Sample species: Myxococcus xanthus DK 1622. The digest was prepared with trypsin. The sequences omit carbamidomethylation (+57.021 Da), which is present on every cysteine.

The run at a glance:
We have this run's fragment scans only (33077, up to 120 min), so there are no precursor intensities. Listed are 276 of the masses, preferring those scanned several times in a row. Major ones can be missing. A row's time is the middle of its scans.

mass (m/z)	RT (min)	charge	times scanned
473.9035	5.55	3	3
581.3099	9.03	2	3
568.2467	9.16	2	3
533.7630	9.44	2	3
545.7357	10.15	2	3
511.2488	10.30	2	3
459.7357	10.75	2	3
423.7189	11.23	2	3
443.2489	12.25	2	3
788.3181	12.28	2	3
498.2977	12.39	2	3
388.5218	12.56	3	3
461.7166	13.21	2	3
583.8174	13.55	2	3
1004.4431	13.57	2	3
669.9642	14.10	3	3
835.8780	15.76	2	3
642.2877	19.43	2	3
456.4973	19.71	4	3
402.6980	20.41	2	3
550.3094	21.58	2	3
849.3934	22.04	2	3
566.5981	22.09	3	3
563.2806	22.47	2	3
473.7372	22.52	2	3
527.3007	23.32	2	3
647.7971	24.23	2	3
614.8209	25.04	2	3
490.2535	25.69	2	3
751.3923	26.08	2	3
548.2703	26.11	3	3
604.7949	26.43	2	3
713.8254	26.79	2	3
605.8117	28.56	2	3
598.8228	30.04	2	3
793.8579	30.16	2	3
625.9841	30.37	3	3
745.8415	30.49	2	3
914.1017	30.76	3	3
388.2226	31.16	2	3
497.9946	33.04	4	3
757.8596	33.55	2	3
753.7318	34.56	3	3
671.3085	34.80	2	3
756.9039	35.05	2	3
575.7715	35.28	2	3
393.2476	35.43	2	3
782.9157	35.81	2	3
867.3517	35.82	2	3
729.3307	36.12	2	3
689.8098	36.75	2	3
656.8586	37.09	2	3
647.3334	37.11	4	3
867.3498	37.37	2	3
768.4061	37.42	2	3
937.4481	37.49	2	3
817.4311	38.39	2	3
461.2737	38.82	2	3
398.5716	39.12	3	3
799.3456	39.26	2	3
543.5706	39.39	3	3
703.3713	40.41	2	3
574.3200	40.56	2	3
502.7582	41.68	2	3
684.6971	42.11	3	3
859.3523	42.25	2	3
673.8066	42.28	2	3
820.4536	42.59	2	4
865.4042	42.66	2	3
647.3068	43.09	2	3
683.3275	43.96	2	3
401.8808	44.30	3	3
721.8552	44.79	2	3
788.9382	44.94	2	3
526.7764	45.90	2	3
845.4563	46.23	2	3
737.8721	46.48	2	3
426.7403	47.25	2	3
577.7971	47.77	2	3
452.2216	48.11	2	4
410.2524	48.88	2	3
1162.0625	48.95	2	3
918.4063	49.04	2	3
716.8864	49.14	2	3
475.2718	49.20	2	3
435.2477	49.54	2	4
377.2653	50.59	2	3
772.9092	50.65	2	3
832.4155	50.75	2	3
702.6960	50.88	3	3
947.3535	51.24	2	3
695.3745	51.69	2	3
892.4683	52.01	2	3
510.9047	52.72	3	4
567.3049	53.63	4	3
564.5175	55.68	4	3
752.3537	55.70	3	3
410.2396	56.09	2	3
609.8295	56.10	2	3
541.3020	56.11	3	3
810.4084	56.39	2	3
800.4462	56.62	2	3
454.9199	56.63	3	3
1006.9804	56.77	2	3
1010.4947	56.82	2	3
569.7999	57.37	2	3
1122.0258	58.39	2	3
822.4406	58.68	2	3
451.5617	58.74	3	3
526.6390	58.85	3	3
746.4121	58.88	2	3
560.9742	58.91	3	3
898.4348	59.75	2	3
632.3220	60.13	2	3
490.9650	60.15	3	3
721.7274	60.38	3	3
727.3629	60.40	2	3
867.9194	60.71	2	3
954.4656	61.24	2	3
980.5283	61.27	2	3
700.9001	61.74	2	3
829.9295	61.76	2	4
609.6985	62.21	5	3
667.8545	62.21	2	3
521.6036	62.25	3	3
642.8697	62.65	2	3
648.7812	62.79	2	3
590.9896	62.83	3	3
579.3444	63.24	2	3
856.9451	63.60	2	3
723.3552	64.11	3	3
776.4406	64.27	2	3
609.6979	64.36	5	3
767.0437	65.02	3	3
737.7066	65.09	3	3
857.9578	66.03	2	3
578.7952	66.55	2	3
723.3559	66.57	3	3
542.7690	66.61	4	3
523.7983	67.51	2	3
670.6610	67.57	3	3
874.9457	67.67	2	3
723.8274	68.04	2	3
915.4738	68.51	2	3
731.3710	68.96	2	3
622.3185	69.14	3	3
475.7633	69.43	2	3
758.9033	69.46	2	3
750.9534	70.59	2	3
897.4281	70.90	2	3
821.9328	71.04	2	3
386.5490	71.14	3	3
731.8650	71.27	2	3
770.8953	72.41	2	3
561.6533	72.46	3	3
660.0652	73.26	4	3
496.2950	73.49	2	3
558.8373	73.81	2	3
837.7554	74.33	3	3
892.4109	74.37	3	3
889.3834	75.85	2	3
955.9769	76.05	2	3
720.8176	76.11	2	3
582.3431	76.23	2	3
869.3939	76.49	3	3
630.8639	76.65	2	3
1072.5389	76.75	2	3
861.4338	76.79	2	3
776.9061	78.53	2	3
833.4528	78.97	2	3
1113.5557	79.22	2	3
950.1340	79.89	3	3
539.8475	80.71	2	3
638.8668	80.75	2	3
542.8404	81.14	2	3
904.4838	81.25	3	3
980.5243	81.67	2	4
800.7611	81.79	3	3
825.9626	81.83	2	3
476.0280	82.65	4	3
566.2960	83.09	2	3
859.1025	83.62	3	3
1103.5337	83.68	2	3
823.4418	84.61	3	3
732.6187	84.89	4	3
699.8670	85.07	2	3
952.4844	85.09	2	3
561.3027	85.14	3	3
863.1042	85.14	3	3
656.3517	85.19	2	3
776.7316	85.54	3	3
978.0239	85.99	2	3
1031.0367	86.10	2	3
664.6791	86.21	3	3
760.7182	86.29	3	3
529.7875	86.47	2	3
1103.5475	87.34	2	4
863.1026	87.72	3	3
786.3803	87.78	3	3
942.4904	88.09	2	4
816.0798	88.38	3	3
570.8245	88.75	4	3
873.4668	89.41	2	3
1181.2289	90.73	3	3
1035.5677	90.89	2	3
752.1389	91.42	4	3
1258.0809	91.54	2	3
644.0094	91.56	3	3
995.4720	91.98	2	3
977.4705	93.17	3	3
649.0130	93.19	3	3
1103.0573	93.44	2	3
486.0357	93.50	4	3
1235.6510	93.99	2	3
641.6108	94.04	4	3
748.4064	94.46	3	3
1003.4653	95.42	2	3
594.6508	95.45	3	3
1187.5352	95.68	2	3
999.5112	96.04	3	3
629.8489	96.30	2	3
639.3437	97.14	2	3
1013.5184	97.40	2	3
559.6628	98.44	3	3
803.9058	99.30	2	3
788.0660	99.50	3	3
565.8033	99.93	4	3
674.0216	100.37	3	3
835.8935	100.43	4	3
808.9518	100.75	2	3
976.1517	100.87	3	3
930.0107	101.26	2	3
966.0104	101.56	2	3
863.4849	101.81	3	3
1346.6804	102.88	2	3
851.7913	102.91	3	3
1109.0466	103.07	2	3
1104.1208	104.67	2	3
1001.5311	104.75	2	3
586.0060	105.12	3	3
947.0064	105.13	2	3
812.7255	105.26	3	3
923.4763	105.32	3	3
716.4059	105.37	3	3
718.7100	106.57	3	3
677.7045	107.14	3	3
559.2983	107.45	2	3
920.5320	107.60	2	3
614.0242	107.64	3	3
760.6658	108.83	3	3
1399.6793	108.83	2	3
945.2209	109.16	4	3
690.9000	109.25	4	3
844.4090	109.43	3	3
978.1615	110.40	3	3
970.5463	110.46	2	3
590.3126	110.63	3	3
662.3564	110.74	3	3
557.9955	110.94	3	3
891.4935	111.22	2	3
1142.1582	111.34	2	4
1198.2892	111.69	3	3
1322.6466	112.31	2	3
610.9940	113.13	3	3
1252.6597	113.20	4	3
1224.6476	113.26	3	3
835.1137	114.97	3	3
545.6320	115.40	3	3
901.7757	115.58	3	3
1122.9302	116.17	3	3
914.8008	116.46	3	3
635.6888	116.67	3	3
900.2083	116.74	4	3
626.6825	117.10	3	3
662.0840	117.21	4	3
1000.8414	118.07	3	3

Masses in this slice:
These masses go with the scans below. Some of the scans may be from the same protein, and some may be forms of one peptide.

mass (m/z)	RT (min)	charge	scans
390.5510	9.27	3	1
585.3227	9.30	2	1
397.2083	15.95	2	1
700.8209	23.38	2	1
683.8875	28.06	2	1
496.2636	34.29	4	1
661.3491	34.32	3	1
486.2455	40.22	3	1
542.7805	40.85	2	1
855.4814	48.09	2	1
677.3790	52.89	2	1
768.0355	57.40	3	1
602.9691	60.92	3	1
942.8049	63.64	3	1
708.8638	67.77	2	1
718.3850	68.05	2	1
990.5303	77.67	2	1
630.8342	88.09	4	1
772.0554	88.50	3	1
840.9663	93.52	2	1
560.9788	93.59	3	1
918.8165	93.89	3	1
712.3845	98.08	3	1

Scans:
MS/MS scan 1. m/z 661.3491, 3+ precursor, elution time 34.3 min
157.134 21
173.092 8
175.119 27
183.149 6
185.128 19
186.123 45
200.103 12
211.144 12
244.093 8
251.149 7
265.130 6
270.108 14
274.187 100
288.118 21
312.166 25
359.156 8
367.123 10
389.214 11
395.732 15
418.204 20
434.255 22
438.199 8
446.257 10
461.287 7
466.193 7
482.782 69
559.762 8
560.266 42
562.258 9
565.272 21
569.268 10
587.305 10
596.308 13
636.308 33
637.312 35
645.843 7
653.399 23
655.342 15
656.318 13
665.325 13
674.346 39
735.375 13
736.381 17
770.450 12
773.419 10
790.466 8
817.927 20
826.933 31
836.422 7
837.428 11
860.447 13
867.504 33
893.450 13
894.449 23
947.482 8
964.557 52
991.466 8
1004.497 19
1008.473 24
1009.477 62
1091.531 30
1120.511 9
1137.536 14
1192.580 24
Labelled peaks:
175.12  y1
274.19  y2
312.17  b4-H2O
389.21  y3
395.73  b8++
446.26  b9++
461.29  internal PLLH
596.31  b13-H2O++
645.84  b14-H2O++
653.40  b7
655.34  parent-H2O+++
656.32  y13-H2O++
665.33  y13++
674.35  y6
773.42  y7
817.93  y16-H2O++
826.93  y16++
860.45  y8
947.48  y9
1004.50  y10
1091.53  y11
1192.58  y12
Proposed sequence: GSGKPLLHTSGSSVIGDDVR
Assignment confidence: 99%
Runners-up: none found

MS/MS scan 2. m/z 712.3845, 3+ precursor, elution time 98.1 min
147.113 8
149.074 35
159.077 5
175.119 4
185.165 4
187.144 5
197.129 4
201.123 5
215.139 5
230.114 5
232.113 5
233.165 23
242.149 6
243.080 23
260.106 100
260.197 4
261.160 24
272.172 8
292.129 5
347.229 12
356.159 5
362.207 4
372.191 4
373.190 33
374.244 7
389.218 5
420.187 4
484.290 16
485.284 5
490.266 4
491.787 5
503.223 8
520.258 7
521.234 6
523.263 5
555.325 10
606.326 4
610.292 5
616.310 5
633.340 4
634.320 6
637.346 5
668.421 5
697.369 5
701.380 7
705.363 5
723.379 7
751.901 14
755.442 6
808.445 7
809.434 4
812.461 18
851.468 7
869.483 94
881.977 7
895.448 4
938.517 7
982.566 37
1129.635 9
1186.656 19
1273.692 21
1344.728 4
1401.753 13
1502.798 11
Labelled peaks:
147.11  y1
159.08  internal TG
187.14  internal LT-CO
197.13  internal LT-H2O
201.12  internal SL
215.14  internal LT
230.11  internal TGA
232.11  a2
233.17  internal LF-CO
242.15  internal QL
243.08  b2-NH3
260.11  b2
260.20  y2
261.16  internal LF
292.13  internal SGF
347.23  y3
362.21  internal FLT
373.19  b3
374.24  internal LFL
389.22  internal QLF
484.29  y4
491.79  y10++
520.26  b4
555.33  y5
616.31  b5-NH3
633.34  b5
637.35  y13++
701.38  y15++
751.90  y16++
755.44  y7
808.45  y17++
812.46  y8
851.47  y9-H2O
869.48  y9
881.98  y18++
938.52  y19++
982.57  y10
1129.64  y11
1186.66  y12
1273.69  y13
1344.73  y14
1401.75  y15
1502.80  y16
Proposed sequence: MQLFLTGASGFIGGSLAHSLK
Assignment confidence: 99%
Runners-up: none found

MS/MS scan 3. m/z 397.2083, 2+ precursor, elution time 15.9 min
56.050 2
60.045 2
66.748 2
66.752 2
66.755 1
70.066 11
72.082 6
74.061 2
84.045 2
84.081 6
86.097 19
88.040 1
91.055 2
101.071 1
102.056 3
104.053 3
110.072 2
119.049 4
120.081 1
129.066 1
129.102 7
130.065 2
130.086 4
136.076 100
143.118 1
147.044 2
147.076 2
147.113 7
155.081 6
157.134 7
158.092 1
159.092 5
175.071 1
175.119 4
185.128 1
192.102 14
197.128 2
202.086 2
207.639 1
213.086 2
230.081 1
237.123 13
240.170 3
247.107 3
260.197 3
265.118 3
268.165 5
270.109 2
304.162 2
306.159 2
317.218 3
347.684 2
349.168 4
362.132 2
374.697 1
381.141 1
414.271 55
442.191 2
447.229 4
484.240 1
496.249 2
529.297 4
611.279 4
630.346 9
Labelled peaks:
70.07  immonium P
74.06  immonium T
84.08  immonium K-NH3
86.10  immonium L/I
88.04  immonium D
129.10  y1-H2O
130.09  y1-NH3
136.08  immonium Y
147.11  y1
155.08  internal PG
207.64  y4++
213.09  internal DP
237.12  a2
247.11  b2-H2O
260.20  y2
265.12  b2
268.17  internal PGI
270.11  internal DPG
317.22  y3
362.13  b3-H2O
414.27  y4
529.30  y5
630.35  y6
Proposed sequence: YTDPGIK
Assignment confidence: 99%
Runners-up: none found

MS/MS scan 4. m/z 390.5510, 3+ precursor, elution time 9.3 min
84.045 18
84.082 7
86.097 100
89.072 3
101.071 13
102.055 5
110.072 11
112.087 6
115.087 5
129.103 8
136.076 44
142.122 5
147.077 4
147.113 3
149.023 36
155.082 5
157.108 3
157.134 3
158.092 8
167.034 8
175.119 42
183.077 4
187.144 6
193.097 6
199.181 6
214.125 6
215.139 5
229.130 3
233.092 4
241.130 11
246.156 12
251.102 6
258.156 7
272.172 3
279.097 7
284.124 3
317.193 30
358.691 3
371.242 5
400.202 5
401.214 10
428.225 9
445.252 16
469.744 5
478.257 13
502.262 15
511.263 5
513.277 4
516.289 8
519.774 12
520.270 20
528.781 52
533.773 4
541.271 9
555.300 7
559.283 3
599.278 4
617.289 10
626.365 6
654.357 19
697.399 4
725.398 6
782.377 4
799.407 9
Labelled peaks:
84.05  immonium E-H2O
86.10  immonium L/I
101.07  immonium Q
102.06  immonium E
112.09  immonium R-NH3
155.08  internal PG
157.11  y1-H2O
158.09  y1-NH3
175.12  y1
187.14  a2
215.14  b2
229.13  y2-NH3
246.16  y2
258.16  internal TR
284.12  internal PGE
317.19  y3
371.24  b3
400.20  y8++
428.23  y4-NH3
445.25  y4
469.74  y9-NH3++
478.26  y9++
516.29  y5
519.77  y10-H2O++
520.27  y10-NH3++
528.78  y10++
626.37  a6
654.36  b6
697.40  a7
725.40  b7
782.38  y8-NH3
799.41  y8
Proposed sequence: LTRPGEAQAAR
Assignment confidence: 99%
Runners-up: none found

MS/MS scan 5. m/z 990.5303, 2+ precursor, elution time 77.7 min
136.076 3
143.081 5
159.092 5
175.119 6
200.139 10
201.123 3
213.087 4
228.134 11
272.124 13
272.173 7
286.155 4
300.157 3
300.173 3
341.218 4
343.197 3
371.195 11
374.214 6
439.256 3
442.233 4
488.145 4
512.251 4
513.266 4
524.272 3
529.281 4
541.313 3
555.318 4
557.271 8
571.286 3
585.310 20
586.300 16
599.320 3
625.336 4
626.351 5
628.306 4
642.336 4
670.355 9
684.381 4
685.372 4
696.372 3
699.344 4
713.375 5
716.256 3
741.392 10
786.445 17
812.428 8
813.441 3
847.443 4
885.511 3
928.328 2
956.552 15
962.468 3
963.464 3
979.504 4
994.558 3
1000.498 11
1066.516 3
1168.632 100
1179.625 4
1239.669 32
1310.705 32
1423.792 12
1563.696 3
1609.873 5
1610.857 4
Labelled peaks:
143.08  b2
159.09  immonium W
175.12  y1
201.12  internal TV
213.09  internal PD
272.12  b3
286.16  internal VW
300.16  internal AEV
300.17  internal WL
343.20  a4
371.20  b4
557.27  b5
670.36  b6
741.39  b7
786.45  y8
812.43  b8
885.51  y9
956.55  y10
1168.63  y12
1239.67  y13
1310.71  y14
1423.79  y15
1609.87  y16
Proposed sequence: AAEVWLAAPDAVPAATTVAR
Assignment confidence: 99%
Runners-up: none found

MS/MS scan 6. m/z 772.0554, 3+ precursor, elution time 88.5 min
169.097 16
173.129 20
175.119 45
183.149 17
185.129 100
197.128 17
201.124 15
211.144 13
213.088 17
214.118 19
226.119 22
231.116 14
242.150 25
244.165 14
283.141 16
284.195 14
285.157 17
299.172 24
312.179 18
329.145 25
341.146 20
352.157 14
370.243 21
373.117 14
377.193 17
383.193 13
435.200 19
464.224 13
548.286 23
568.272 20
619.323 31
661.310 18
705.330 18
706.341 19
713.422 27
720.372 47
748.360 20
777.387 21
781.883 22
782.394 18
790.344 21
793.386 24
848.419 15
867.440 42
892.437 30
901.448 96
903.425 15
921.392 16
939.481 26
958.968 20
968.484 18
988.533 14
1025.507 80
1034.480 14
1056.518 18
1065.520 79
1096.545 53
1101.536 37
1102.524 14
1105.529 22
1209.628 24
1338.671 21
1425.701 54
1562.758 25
Labelled peaks:
169.10  internal PA
175.12  y1
185.13  b2
213.09  internal DP
214.12  internal GGV
242.15  b3
299.17  b4
329.15  internal GGVD
377.19  internal PAAH
383.19  internal VDPA
435.20  y3
464.22  internal PAAHS
548.29  y4
619.32  y5
720.37  y6
781.88  y14++
848.42  b18++
867.44  y7
892.44  y17-H2O++
901.45  y17++
958.97  y18++
968.48  y8
1025.51  y9
1056.52  y21-H2O++
1065.52  y21++
1096.55  y10
1105.53  b12
1209.63  y11
1338.67  y12
1425.70  y13
1562.76  y14
Proposed sequence: ALGGVDPAAHSELAGTFTALMER
Assignment confidence: 99%
Runners-up: none found

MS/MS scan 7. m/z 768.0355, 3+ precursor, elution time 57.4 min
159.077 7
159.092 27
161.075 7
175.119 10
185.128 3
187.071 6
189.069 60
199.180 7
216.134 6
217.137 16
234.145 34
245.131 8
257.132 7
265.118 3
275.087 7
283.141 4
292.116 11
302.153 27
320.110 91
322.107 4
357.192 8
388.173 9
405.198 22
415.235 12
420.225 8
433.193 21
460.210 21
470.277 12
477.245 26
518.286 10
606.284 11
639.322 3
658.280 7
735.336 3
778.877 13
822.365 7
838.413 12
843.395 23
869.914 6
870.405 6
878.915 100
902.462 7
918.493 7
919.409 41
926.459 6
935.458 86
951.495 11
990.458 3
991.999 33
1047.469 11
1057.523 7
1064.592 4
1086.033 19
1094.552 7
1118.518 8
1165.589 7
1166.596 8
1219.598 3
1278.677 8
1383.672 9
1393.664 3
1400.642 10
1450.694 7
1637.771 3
Labelled peaks:
159.08  internal EG-CO
159.09  immonium W
161.08  a2
185.13  internal LA
187.07  internal EG
189.07  b2
216.13  y2-H2O
217.14  internal ML-CO
234.15  y2
245.13  internal ML
283.14  internal PGQ
292.12  a3
302.15  internal GML
320.11  b3
405.20  a4
415.24  internal GMLL
420.23  y3
433.19  b4
460.21  y8++
477.25  y4
606.28  y5
735.34  y6
778.88  y15++
822.37  y7
843.40  y16++
869.91  y17-H2O++
870.41  y17-NH3++
878.92  y17++
902.46  b8
919.41  y8
926.46  y18-H2O++
935.46  y18++
990.46  y9
992.00  y19++
1047.47  y10
1057.52  y20++
1086.03  y21++
1118.52  y11
1166.60  b11-H2O
1383.67  b14
1400.64  y14
Proposed sequence: MGMLLAERPGQAGAPSEEGWSK
Assignment confidence: 99%
Runners-up: none found

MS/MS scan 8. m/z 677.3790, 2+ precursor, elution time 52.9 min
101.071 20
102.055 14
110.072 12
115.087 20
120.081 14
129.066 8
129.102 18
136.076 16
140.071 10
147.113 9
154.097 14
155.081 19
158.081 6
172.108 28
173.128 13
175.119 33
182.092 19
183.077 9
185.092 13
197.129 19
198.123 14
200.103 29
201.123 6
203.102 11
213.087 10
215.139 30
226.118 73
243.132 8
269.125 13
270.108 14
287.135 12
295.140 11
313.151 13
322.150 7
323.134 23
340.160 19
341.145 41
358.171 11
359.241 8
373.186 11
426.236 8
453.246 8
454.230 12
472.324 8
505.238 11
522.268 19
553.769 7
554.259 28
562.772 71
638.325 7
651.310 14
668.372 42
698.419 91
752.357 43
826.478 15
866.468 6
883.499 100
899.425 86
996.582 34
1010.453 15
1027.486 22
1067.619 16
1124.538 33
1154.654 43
Labelled peaks:
101.07  a1
102.06  immonium E
172.11  a2
175.12  y1
182.09  b2-H2O
183.08  b2-NH3
198.12  internal QP-CO
200.10  b2
215.14  internal EL-CO
226.12  internal QP
243.13  internal EL
269.13  b3-H2O
270.11  b3-NH3
287.14  b3
340.16  b4-H2O
341.15  b4-NH3
358.17  b4
359.24  y3
453.25  b5-H2O
454.23  b5-NH3
472.32  y4
638.33  b7-H2O
668.37  parent-H2O++
698.42  y6
826.48  y7
866.47  y8-NH3
883.50  y8
996.58  y9
1067.62  y10
1154.65  y11
Proposed sequence: QASALGQPELALR
Assignment confidence: 99%
Runners-up: none found
Probably mixed in: ETPQFTEAFER, charge 2, m/z 677.82; its peaks: y4 522.27, y5 651.31, y6 752.36, y7 899.43, y8 1027.49, y9 1124.54

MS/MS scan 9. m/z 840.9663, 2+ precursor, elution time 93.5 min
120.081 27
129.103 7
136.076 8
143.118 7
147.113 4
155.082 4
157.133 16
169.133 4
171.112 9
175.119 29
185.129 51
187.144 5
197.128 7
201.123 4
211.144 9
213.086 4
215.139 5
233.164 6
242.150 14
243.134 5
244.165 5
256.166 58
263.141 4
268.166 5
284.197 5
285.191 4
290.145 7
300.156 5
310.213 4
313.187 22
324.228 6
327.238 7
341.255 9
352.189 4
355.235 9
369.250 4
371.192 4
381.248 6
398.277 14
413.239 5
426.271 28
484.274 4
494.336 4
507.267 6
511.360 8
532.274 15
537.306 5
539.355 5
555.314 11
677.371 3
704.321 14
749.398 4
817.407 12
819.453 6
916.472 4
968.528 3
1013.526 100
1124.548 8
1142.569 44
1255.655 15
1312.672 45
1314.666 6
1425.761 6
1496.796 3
Labelled peaks:
143.12  internal LG-CO
157.13  a2
169.13  internal PV-CO
171.11  internal LG
175.12  y1
185.13  b2
197.13  internal PV
215.14  internal IE-CO
242.15  internal ALG
243.13  internal IE
256.17  b3
284.20  internal LGI
290.15  y2
300.16  internal GIE
310.21  internal PVL
313.19  internal AALG
341.26  a4
355.24  internal ALGI
369.25  b4
398.28  a5
413.24  internal LGIE
426.27  b5
507.27  y9++
511.36  a6
532.27  y4
539.36  b6
704.32  y6
817.41  y7
916.47  y8
1013.53  y9
1142.57  y10
1255.66  y11
1312.67  y12
1425.76  y13
1496.80  y14
Proposed sequence: LAALGIEPVLGDLEDR
Assignment confidence: 99%
Runners-up: none found

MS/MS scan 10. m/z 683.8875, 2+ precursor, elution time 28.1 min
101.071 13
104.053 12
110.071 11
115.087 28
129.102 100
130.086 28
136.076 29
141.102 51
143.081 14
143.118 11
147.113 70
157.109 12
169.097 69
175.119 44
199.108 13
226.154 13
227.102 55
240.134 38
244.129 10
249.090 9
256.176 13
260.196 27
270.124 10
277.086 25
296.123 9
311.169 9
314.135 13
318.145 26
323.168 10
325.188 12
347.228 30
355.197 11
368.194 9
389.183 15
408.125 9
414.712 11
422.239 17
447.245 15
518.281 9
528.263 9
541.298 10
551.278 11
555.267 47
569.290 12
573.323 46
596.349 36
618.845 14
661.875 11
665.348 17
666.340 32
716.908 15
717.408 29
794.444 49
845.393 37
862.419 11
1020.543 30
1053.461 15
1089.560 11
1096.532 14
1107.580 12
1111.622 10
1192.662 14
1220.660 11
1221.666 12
Labelled peaks:
129.10  y1-H2O
130.09  y1-NH3
147.11  y1
240.13  internal PAA
244.13  internal AAT
256.18  b2
260.20  y2
296.12  internal PES-H2O
314.14  internal PES
347.23  y3
573.32  y5
596.35  b6
794.44  b8
1020.54  b10
1089.56  b11-H2O
1107.58  b11
1192.66  y12-H2O
1220.66  b12
1221.67  b12 13C
Proposed sequence: RVPAATPTPESLK
Assignment confidence: 99%
Runners-up: none found

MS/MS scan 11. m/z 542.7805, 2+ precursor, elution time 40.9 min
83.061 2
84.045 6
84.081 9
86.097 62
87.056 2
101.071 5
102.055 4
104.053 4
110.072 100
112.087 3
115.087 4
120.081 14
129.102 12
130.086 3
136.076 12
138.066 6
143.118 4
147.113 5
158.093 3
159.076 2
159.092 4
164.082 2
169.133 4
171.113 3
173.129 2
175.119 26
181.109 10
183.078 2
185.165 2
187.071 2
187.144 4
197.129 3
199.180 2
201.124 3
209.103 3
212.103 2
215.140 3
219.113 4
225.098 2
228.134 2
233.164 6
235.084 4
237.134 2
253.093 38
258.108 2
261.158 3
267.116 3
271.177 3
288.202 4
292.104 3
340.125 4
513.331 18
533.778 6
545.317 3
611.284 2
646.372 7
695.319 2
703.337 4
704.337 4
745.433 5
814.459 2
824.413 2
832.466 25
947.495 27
Labelled peaks:
86.10  immonium L/I
110.07  immonium H
112.09  immonium R-NH3
158.09  y1-NH3
159.09  immonium W
173.13  internal VT-CO
175.12  y1
201.12  internal VT
225.10  a2
235.08  b2-H2O
253.09  b2
271.18  y2-NH3
288.20  y2
340.13  b3
533.78  parent-H2O++
545.32  y4
611.28  b6
646.37  y5
745.43  y6
814.46  y7-H2O
832.47  y7
947.50  y8
Proposed sequence: HDSVTAWIR
Assignment confidence: 99%
Runners-up: none found

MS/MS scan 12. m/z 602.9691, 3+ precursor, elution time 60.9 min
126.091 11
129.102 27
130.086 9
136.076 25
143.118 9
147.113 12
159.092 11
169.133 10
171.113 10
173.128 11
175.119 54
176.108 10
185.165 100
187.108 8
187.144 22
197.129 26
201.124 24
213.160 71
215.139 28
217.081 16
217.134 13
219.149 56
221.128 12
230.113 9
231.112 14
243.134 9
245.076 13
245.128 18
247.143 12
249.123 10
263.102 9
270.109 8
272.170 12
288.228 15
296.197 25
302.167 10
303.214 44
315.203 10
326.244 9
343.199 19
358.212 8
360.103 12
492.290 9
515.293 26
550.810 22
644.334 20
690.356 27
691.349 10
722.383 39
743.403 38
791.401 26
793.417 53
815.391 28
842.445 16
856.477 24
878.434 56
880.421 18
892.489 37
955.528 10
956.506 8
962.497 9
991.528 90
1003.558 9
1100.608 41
Labelled peaks:
175.12  y1
219.15  a2
247.14  b2
303.21  y2
358.21  internal PFI
360.10  internal DED
515.29  y4
550.81  y9++
644.33  y5
743.40  y6
1003.56  y8
1100.61  y9
Proposed sequence: VFDEDTPFIVEPDKR
Assignment confidence: 99%
Runners-up: none found
Probably mixed in: LVLSTSPFSPR, charge 2, m/z 602.34; its peaks: b2 213.16, y2 272.17, b3 326.24, y6 690.36, y7 791.40, y8 878.43

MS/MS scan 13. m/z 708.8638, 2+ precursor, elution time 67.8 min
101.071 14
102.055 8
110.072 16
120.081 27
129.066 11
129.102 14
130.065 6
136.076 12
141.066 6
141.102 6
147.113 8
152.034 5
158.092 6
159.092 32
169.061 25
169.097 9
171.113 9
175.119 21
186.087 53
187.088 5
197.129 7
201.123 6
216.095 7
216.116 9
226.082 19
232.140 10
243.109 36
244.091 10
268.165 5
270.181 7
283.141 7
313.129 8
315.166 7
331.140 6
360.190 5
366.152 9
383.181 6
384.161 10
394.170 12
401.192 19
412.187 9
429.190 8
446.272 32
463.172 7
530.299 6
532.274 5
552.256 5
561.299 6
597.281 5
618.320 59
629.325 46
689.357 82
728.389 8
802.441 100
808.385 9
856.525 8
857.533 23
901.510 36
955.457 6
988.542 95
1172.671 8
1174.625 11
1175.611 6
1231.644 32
Labelled peaks:
101.07  immonium Q
129.07  internal AG
158.09  a2
159.09  immonium W
169.06  b2-NH3
171.11  internal LG
175.12  y1
186.09  b2
187.09  b2 13C
226.08  b3-NH3
232.14  y2
243.11  b3
244.09  internal AGD
313.13  internal GWS-H2O
331.14  internal GWS
401.19  a4
429.19  b4
446.27  y4
561.30  y5
597.28  b6-H2O
618.32  y6
689.36  y7
802.44  y8
901.51  y9
988.54  y10
1174.63  y11
1231.64  y12
Proposed sequence: GQGWSVLAGDTLGR
Assignment confidence: 99%
Runners-up: none found
Probably mixed in: APVYVYDFAQNEVPGQEAK, charge 3, m/z 709.01; its peaks: y1 147.11, b2 169.10, b3 268.17, b5 530.30, y5 532.27, y6 629.33, y7 728.39, b7 808.39, b8 955.46

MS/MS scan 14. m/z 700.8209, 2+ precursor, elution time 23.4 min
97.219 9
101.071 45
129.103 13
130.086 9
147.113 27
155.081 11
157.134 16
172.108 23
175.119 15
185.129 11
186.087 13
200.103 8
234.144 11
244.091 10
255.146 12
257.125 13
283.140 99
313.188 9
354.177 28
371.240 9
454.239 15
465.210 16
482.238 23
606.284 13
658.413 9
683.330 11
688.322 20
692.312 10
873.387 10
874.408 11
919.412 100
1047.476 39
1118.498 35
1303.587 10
Compared with scan 7, the neutral mass is about 901.46 Da lighter. The peaks in common include that scan's y2, y5, y8, y10 and y11.
Labelled peaks:
101.07  immonium Q
129.10  y1-H2O
130.09  y1-NH3
147.11  y1
155.08  b2
172.11  internal QA-CO
186.09  internal GQ
200.10  internal QA
234.14  y2
255.15  a3
257.13  internal GQA
283.14  b3
354.18  b4
454.24  a6
465.21  b6-NH3
482.24  b6
606.28  y5
692.31  parent-NH3++
919.41  y8
1047.48  y10
1118.50  y11
1303.59  y13
Proposed sequence: PGQAGAPSEEGWSK
Assignment confidence: 90%
Runners-up: none found

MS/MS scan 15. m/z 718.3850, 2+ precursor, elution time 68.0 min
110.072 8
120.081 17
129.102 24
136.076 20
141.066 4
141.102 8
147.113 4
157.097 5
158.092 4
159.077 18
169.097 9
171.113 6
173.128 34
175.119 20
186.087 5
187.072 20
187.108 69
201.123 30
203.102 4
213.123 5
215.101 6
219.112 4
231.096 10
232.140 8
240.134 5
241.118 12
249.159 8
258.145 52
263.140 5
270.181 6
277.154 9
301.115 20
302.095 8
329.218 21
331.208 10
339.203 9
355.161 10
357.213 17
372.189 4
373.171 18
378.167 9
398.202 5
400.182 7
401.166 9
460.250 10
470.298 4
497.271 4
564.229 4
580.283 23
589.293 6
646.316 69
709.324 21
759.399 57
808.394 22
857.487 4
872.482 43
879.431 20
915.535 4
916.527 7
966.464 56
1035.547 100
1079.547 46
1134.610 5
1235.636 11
Labelled peaks:
136.08  immonium Y
158.09  y1-NH3
173.13  a2
175.12  y1
201.12  b2
240.13  b3-H2O
258.15  b3
270.18  internal LGV
329.22  a4
339.20  b4-H2O
357.21  b4
470.30  b5
580.28  y5
709.32  y6
808.39  y7
879.43  y8
966.46  y9
1079.55  y10
1235.64  y12
Proposed sequence: SLGVLSAVEGYNAR
Assignment confidence: 90%
Runners-up: none found

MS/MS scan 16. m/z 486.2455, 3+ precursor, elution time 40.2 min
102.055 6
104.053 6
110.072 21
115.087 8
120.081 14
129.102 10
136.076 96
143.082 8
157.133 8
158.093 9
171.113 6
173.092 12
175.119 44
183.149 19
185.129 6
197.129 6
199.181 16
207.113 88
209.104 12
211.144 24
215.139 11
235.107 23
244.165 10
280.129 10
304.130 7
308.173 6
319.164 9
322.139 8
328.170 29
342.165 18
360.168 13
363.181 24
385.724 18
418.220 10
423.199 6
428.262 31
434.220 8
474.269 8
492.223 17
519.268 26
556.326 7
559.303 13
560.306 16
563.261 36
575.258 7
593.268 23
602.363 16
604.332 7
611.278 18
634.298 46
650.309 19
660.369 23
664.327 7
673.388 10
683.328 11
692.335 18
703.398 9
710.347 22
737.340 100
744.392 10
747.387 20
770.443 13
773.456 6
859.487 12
Labelled peaks:
102.06  immonium E
104.05  immonium M
110.07  immonium H
158.09  y1-NH3
175.12  y1
209.10  b2
308.17  b3
363.18  y3
423.20  b4
492.22  y4
563.26  y5
593.27  b6-H2O
611.28  b6
634.30  y6
692.34  b7-H2O
710.35  b7
747.39  y7
Proposed sequence: HAVDTSVLAAEGMR
Assignment confidence: 99%
Runners-up: none found
Probably mixed in: AYSMTGWR, charge 2, m/z 486.22; its peaks: b2 235.11, b3 322.14, y3 418.22, y4 519.27, y5 650.31, y6 737.34

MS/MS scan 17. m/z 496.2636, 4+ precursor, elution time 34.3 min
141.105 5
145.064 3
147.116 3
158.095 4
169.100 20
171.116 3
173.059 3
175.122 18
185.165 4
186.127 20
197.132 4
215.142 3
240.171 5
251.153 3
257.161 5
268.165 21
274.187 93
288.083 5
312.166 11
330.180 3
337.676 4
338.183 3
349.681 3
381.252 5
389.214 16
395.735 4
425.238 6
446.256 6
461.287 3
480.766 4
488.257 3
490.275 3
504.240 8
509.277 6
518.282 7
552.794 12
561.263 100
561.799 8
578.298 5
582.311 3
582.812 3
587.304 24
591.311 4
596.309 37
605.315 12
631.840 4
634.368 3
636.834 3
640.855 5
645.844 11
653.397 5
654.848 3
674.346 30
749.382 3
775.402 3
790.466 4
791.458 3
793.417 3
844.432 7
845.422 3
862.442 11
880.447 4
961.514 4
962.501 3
The same neutral mass as scan 1, in a different charge state and at about the same time. Shared peaks include that scan's b7, b8++, b9++, y2, y3 and y6.
Labelled peaks:
257.16  y2-NH3
274.19  y2
288.08  internal GDD
312.17  b4-H2O
330.18  b4
337.68  y6++
389.21  y3
395.74  b8++
446.26  b9++
461.29  internal PLLH
480.77  b10-H2O++
504.24  y4
509.28  b11-H2O++
518.28  b11++
552.79  b12-H2O++
561.26  y5
561.80  b12++
596.31  b13-H2O++
605.32  b13++
645.84  b14-H2O++
653.40  b7
654.85  b14++
674.35  y6
961.51  b10-NH3
Proposed sequence: GSGKPLLHTSGSSVIGDDVR
Assignment confidence: 99%
Runners-up: none found

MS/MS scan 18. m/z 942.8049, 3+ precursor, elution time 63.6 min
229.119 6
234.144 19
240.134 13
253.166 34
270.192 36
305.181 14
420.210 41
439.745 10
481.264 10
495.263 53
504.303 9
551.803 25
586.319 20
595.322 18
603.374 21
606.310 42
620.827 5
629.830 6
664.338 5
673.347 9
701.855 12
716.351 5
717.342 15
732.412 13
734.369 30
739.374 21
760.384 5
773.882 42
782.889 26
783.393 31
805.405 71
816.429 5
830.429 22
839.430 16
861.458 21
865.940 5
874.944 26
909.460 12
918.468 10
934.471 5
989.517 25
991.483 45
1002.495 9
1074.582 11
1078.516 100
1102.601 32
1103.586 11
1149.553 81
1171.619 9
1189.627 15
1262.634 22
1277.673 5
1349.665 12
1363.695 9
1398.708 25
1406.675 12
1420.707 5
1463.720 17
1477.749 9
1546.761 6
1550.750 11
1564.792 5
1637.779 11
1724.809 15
Labelled peaks:
229.12  internal VE
234.14  y2
253.17  b2-NH3
270.19  b2
305.18  y3
420.21  y4
495.26  b8++
504.30  b4
551.80  b9++
586.32  b10-H2O++
595.32  b10++
603.37  b5
606.31  y6
629.83  b11-H2O++
673.35  b12-H2O++
701.86  b13-H2O++
716.35  y7-H2O
717.34  y7-NH3
732.41  b6
734.37  y7
739.37  b14++
773.88  b15-H2O++
782.89  b15++
783.39  b15++ 13C
805.41  y8
830.43  b16-H2O++
839.43  b16++
861.46  b7
865.94  b17-H2O++
874.94  b17++
909.46  b18-H2O++
918.47  b18++
989.52  b8
991.48  y9
1002.50  b19-H2O++
1078.52  y10
1102.60  b9
1149.55  y11
1171.62  b10-H2O
1189.63  b10
1262.63  y12
1349.67  y13
1363.70  b12
1406.68  y14
1420.71  b13
1463.72  y15
1477.75  b14
1546.76  b15-H2O
1550.75  y16
1637.78  y17
1724.81  y18
Proposed sequence: LRPHVEEQLSSSGGSLASWAQSVDASK
Assignment confidence: 99%
Runners-up: none found

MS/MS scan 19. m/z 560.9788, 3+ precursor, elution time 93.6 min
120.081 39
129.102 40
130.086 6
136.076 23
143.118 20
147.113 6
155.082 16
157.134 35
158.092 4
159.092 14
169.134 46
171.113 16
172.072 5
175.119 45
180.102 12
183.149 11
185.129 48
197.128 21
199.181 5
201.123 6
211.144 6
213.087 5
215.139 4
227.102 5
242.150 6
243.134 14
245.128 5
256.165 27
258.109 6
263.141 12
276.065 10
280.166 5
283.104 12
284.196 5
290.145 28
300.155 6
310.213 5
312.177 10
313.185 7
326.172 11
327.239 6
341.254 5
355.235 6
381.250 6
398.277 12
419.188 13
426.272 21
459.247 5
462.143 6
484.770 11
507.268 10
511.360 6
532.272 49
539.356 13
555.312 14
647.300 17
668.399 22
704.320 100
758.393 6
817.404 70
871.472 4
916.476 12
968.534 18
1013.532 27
The same neutral mass as scan 9, in a different charge state and at about the same time. Recurring here: scan 9's y1, y2, y4, y6, y7, y8, y9 and y9++.
Labelled peaks:
143.12  internal LG-CO
157.13  a2
158.09  y1-NH3
169.13  internal PV-CO
171.11  internal LG
175.12  y1
185.13  b2
197.13  internal PV
215.14  internal IE-CO
227.10  internal EP
242.15  internal ALG
243.13  internal IE
256.17  b3
284.20  internal LGI
290.15  y2
300.16  internal GIE
310.21  internal PVL
313.19  internal AALG
326.17  internal EPV
355.24  internal ALGI
398.28  a5
419.19  y3
426.27  b5
507.27  y9++
511.36  a6
532.27  y4
539.36  b6
647.30  y5
668.40  b7
704.32  y6
817.40  y7
916.48  y8
1013.53  y9
Proposed sequence: LAALGIEPVLGDLEDR
Assignment confidence: 99%
Runners-up: none found

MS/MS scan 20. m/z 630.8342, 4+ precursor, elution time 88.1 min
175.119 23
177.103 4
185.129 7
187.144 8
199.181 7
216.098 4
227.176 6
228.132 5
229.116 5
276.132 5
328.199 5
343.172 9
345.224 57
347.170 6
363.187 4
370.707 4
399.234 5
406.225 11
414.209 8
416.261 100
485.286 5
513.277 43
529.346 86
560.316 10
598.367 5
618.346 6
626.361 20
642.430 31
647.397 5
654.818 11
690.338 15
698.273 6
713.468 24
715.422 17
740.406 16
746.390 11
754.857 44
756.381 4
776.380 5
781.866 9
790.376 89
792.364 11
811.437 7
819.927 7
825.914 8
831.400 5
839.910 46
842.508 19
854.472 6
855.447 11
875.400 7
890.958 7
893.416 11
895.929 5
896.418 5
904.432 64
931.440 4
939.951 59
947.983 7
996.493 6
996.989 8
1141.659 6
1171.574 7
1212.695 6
Labelled peaks:
175.12  y1
185.13  internal AL
199.18  internal LL-CO
227.18  internal LL
228.13  internal IN
229.12  internal VE
328.20  y3-NH3
343.17  b3
345.22  y3
370.71  b7++
399.23  y4-NH3
406.23  b8++
414.21  b4
416.26  y4
485.29  a5
513.28  b5
529.35  y5
598.37  a6
626.36  b6
642.43  y6
654.82  b13++
690.34  b14++
713.47  y7
740.41  b7
754.86  b15++
781.87  b16-NH3++
790.38  b16++
811.44  b8
819.93  y16++
831.40  b17-NH3++
839.91  b17++
842.51  y8
855.45  y17++
890.96  y18++
904.43  b18++
931.44  b19-NH3++
939.95  b19++
947.98  y19++
996.49  b20++
996.99  b20++ 13C
1141.66  y11
1171.57  b12
1212.70  y12
Proposed sequence: RADAVINAASSDHAEAVEALLAGLR
Assignment confidence: 99%
Runners-up: none found

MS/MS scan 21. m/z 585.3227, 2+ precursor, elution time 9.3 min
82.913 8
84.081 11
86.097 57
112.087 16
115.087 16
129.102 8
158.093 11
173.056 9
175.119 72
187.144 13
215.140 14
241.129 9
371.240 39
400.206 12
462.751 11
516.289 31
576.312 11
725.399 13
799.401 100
Same neutral mass as scan 4, in a different charge state and at about the same time. The peaks in common include that scan's b2, b3, b7, y1, y5, y8 and y8++.
Labelled peaks:
86.10  immonium L/I
112.09  immonium R-NH3
158.09  y1-NH3
175.12  y1
187.14  a2
215.14  b2
371.24  b3
400.21  y8++
462.75  b9++
516.29  y5
576.31  parent-H2O++
725.40  b7
799.40  y8
Proposed sequence: LTRPGEAQAAR
Assignment confidence: 99%
Runners-up: none found

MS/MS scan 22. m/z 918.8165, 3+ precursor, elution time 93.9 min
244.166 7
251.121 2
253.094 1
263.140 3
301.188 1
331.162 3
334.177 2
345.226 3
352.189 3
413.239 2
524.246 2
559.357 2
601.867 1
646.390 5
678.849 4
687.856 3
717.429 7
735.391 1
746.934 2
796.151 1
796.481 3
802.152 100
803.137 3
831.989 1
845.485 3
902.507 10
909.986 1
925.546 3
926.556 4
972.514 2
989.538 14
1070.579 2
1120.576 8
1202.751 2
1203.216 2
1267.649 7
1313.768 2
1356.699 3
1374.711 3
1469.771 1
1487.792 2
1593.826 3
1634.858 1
Labelled peaks:
345.23  y3
413.24  b4
559.36  y5
646.39  y6
678.85  b15-H2O++
687.86  b15++
717.43  y7
735.39  b16-H2O++
845.49  y8
902.51  y9
972.51  y10-NH3
989.54  y10
1120.58  y11
1267.65  y12
1356.70  b15-H2O
1374.71  b15
1469.77  b16-H2O
1487.79  b16
1634.86  b17
Proposed sequence: LALDLGGVHGPADGTIFMSGQASTLGLR
Assignment confidence: 90%
Runners-up: none found

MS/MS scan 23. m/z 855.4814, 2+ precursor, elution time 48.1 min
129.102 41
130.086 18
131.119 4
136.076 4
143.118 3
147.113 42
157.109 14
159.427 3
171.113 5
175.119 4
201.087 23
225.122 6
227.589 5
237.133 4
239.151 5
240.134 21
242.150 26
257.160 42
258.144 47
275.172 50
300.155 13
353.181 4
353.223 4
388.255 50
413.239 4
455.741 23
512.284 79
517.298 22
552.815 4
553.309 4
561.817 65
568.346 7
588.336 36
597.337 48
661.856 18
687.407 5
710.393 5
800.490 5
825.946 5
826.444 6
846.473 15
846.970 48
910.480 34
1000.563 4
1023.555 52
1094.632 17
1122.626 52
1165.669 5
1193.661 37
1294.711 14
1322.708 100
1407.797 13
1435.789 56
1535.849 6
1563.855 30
Labelled peaks:
129.10  y1-H2O
130.09  y1-NH3
143.12  internal VA-CO
147.11  y1
171.11  internal VA
201.09  internal AE
237.13  b2-NH3
242.15  internal LQ
257.16  y2-H2O
258.14  y2-NH3
275.17  y2
300.16  internal VAE
388.26  y3
413.24  internal AELV
455.74  b8++
512.28  b9++
517.30  y4
552.82  b10-H2O++
553.31  b10-NH3++
561.82  b10++
588.34  y5
597.34  b11++
661.86  b12++
687.41  y6
710.39  b6
800.49  y7
846.47  parent-H2O++
846.97  parent-NH3++
910.48  b8
1000.56  y9
1023.56  b9
1094.63  a10
1122.63  b10
1165.67  a11
1193.66  b11
1294.71  a12
1322.71  b12
1407.80  a13
1435.79  b13
1535.85  y14-H2O
1563.86  b14
Proposed sequence: RPVQTQAELVAELQK
Assignment confidence: 99%
Runners-up: none found

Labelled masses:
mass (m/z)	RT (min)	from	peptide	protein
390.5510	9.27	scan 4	LTRPGEAQAAR	Polymerase/histidinol phosphatase N-terminal domain-containing protein (Q1D639)
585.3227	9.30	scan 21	LTRPGEAQAAR	Polymerase/histidinol phosphatase N-terminal domain-containing protein (Q1D639)
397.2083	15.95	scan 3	YTDPGIK	Outer membrane protein beta-barrel domain-containing protein (Q1D0G9)
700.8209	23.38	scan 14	PGQAGAPSEEGWSK	WGR domain protein (Q1D037)
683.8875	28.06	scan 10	RVPAATPTPESLK	WGR domain protein (Q1D037)
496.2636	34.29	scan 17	GSGKPLLHTSGSSVIGDDVR	Male sterility protein-like protein (Q1D161)
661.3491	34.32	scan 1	GSGKPLLHTSGSSVIGDDVR	Male sterility protein-like protein (Q1D161)
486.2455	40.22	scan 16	HAVDTSVLAAEGMR	Male sterility protein-like protein (Q1D161)
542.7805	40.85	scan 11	HDSVTAWIR	Male sterility protein-like protein (Q1D161)
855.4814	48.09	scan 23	RPVQTQAELVAELQK	Polymerase/histidinol phosphatase N-terminal domain-containing protein (Q1D639)
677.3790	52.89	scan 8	QASALGQPELALR	WGR domain protein (Q1D037)
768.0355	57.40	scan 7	MGMLLAERPGQAGAPSEEGWSK	WGR domain protein (Q1D037)
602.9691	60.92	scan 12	VFDEDTPFIVEPDKR	Male sterility protein-like protein (Q1D161)
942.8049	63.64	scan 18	LRPHVEEQLSSSGGSLASWAQSVDASK	WGR domain protein (Q1D037)
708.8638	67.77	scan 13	GQGWSVLAGDTLGR	Outer membrane protein beta-barrel domain-containing protein (Q1D0G9)
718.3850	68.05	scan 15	SLGVLSAVEGYNAR	Polymerase/histidinol phosphatase N-terminal domain-containing protein (Q1D639)
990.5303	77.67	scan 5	AAEVWLAAPDAVPAATTVAR	WGR domain protein (Q1D037)
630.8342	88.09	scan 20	RADAVINAASSDHAEAVEALLAGLR	Male sterility protein-like protein (Q1D161)
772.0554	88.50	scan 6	ALGGVDPAAHSELAGTFTALMER	WGR domain protein (Q1D037)
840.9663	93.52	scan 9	LAALGIEPVLGDLEDR	Male sterility protein-like protein (Q1D161)
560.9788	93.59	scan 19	LAALGIEPVLGDLEDR	Male sterility protein-like protein (Q1D161)
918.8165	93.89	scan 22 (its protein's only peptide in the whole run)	LALDLGGVHGPADGTIFMSGQASTLGLR	Lipoprotein (Q1DA12) (rests on one peptide)
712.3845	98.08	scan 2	MQLFLTGASGFIGGSLAHSLK	Male sterility protein-like protein (Q1D161)

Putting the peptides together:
- Scans 1, 2, 9, 11, 12, 16, 17, 19 and 20: 7 peptides of Male sterility protein-like protein (MXAN_5469, Q1D161). These scans cover residues 1-21, 40-55, 64-108, 116-130, 133-146 and 284-292 of its 298 residues.
- Scans 3 and 13: 2 peptides of Outer membrane protein beta-barrel domain-containing protein (MXAN_5716, Q1D0G9). These scans cover residues 48-61 and 105-111 of its 236 residues.
- Scans 4, 15, 21 and 23: 3 peptides of Polymerase/histidinol phosphatase N-terminal domain-containing protein (MXAN_3697, Q1D639). These scans cover residues 133-146, 188-202 and 216-226 of its 242 residues.
- Scans 5, 6, 7, 8, 10, 14 and 18: 7 peptides of WGR domain protein (MXAN_5849, Q1D037). These scans cover residues 93-105, 138-160, 190-244 and 249-275 of its 288 residues.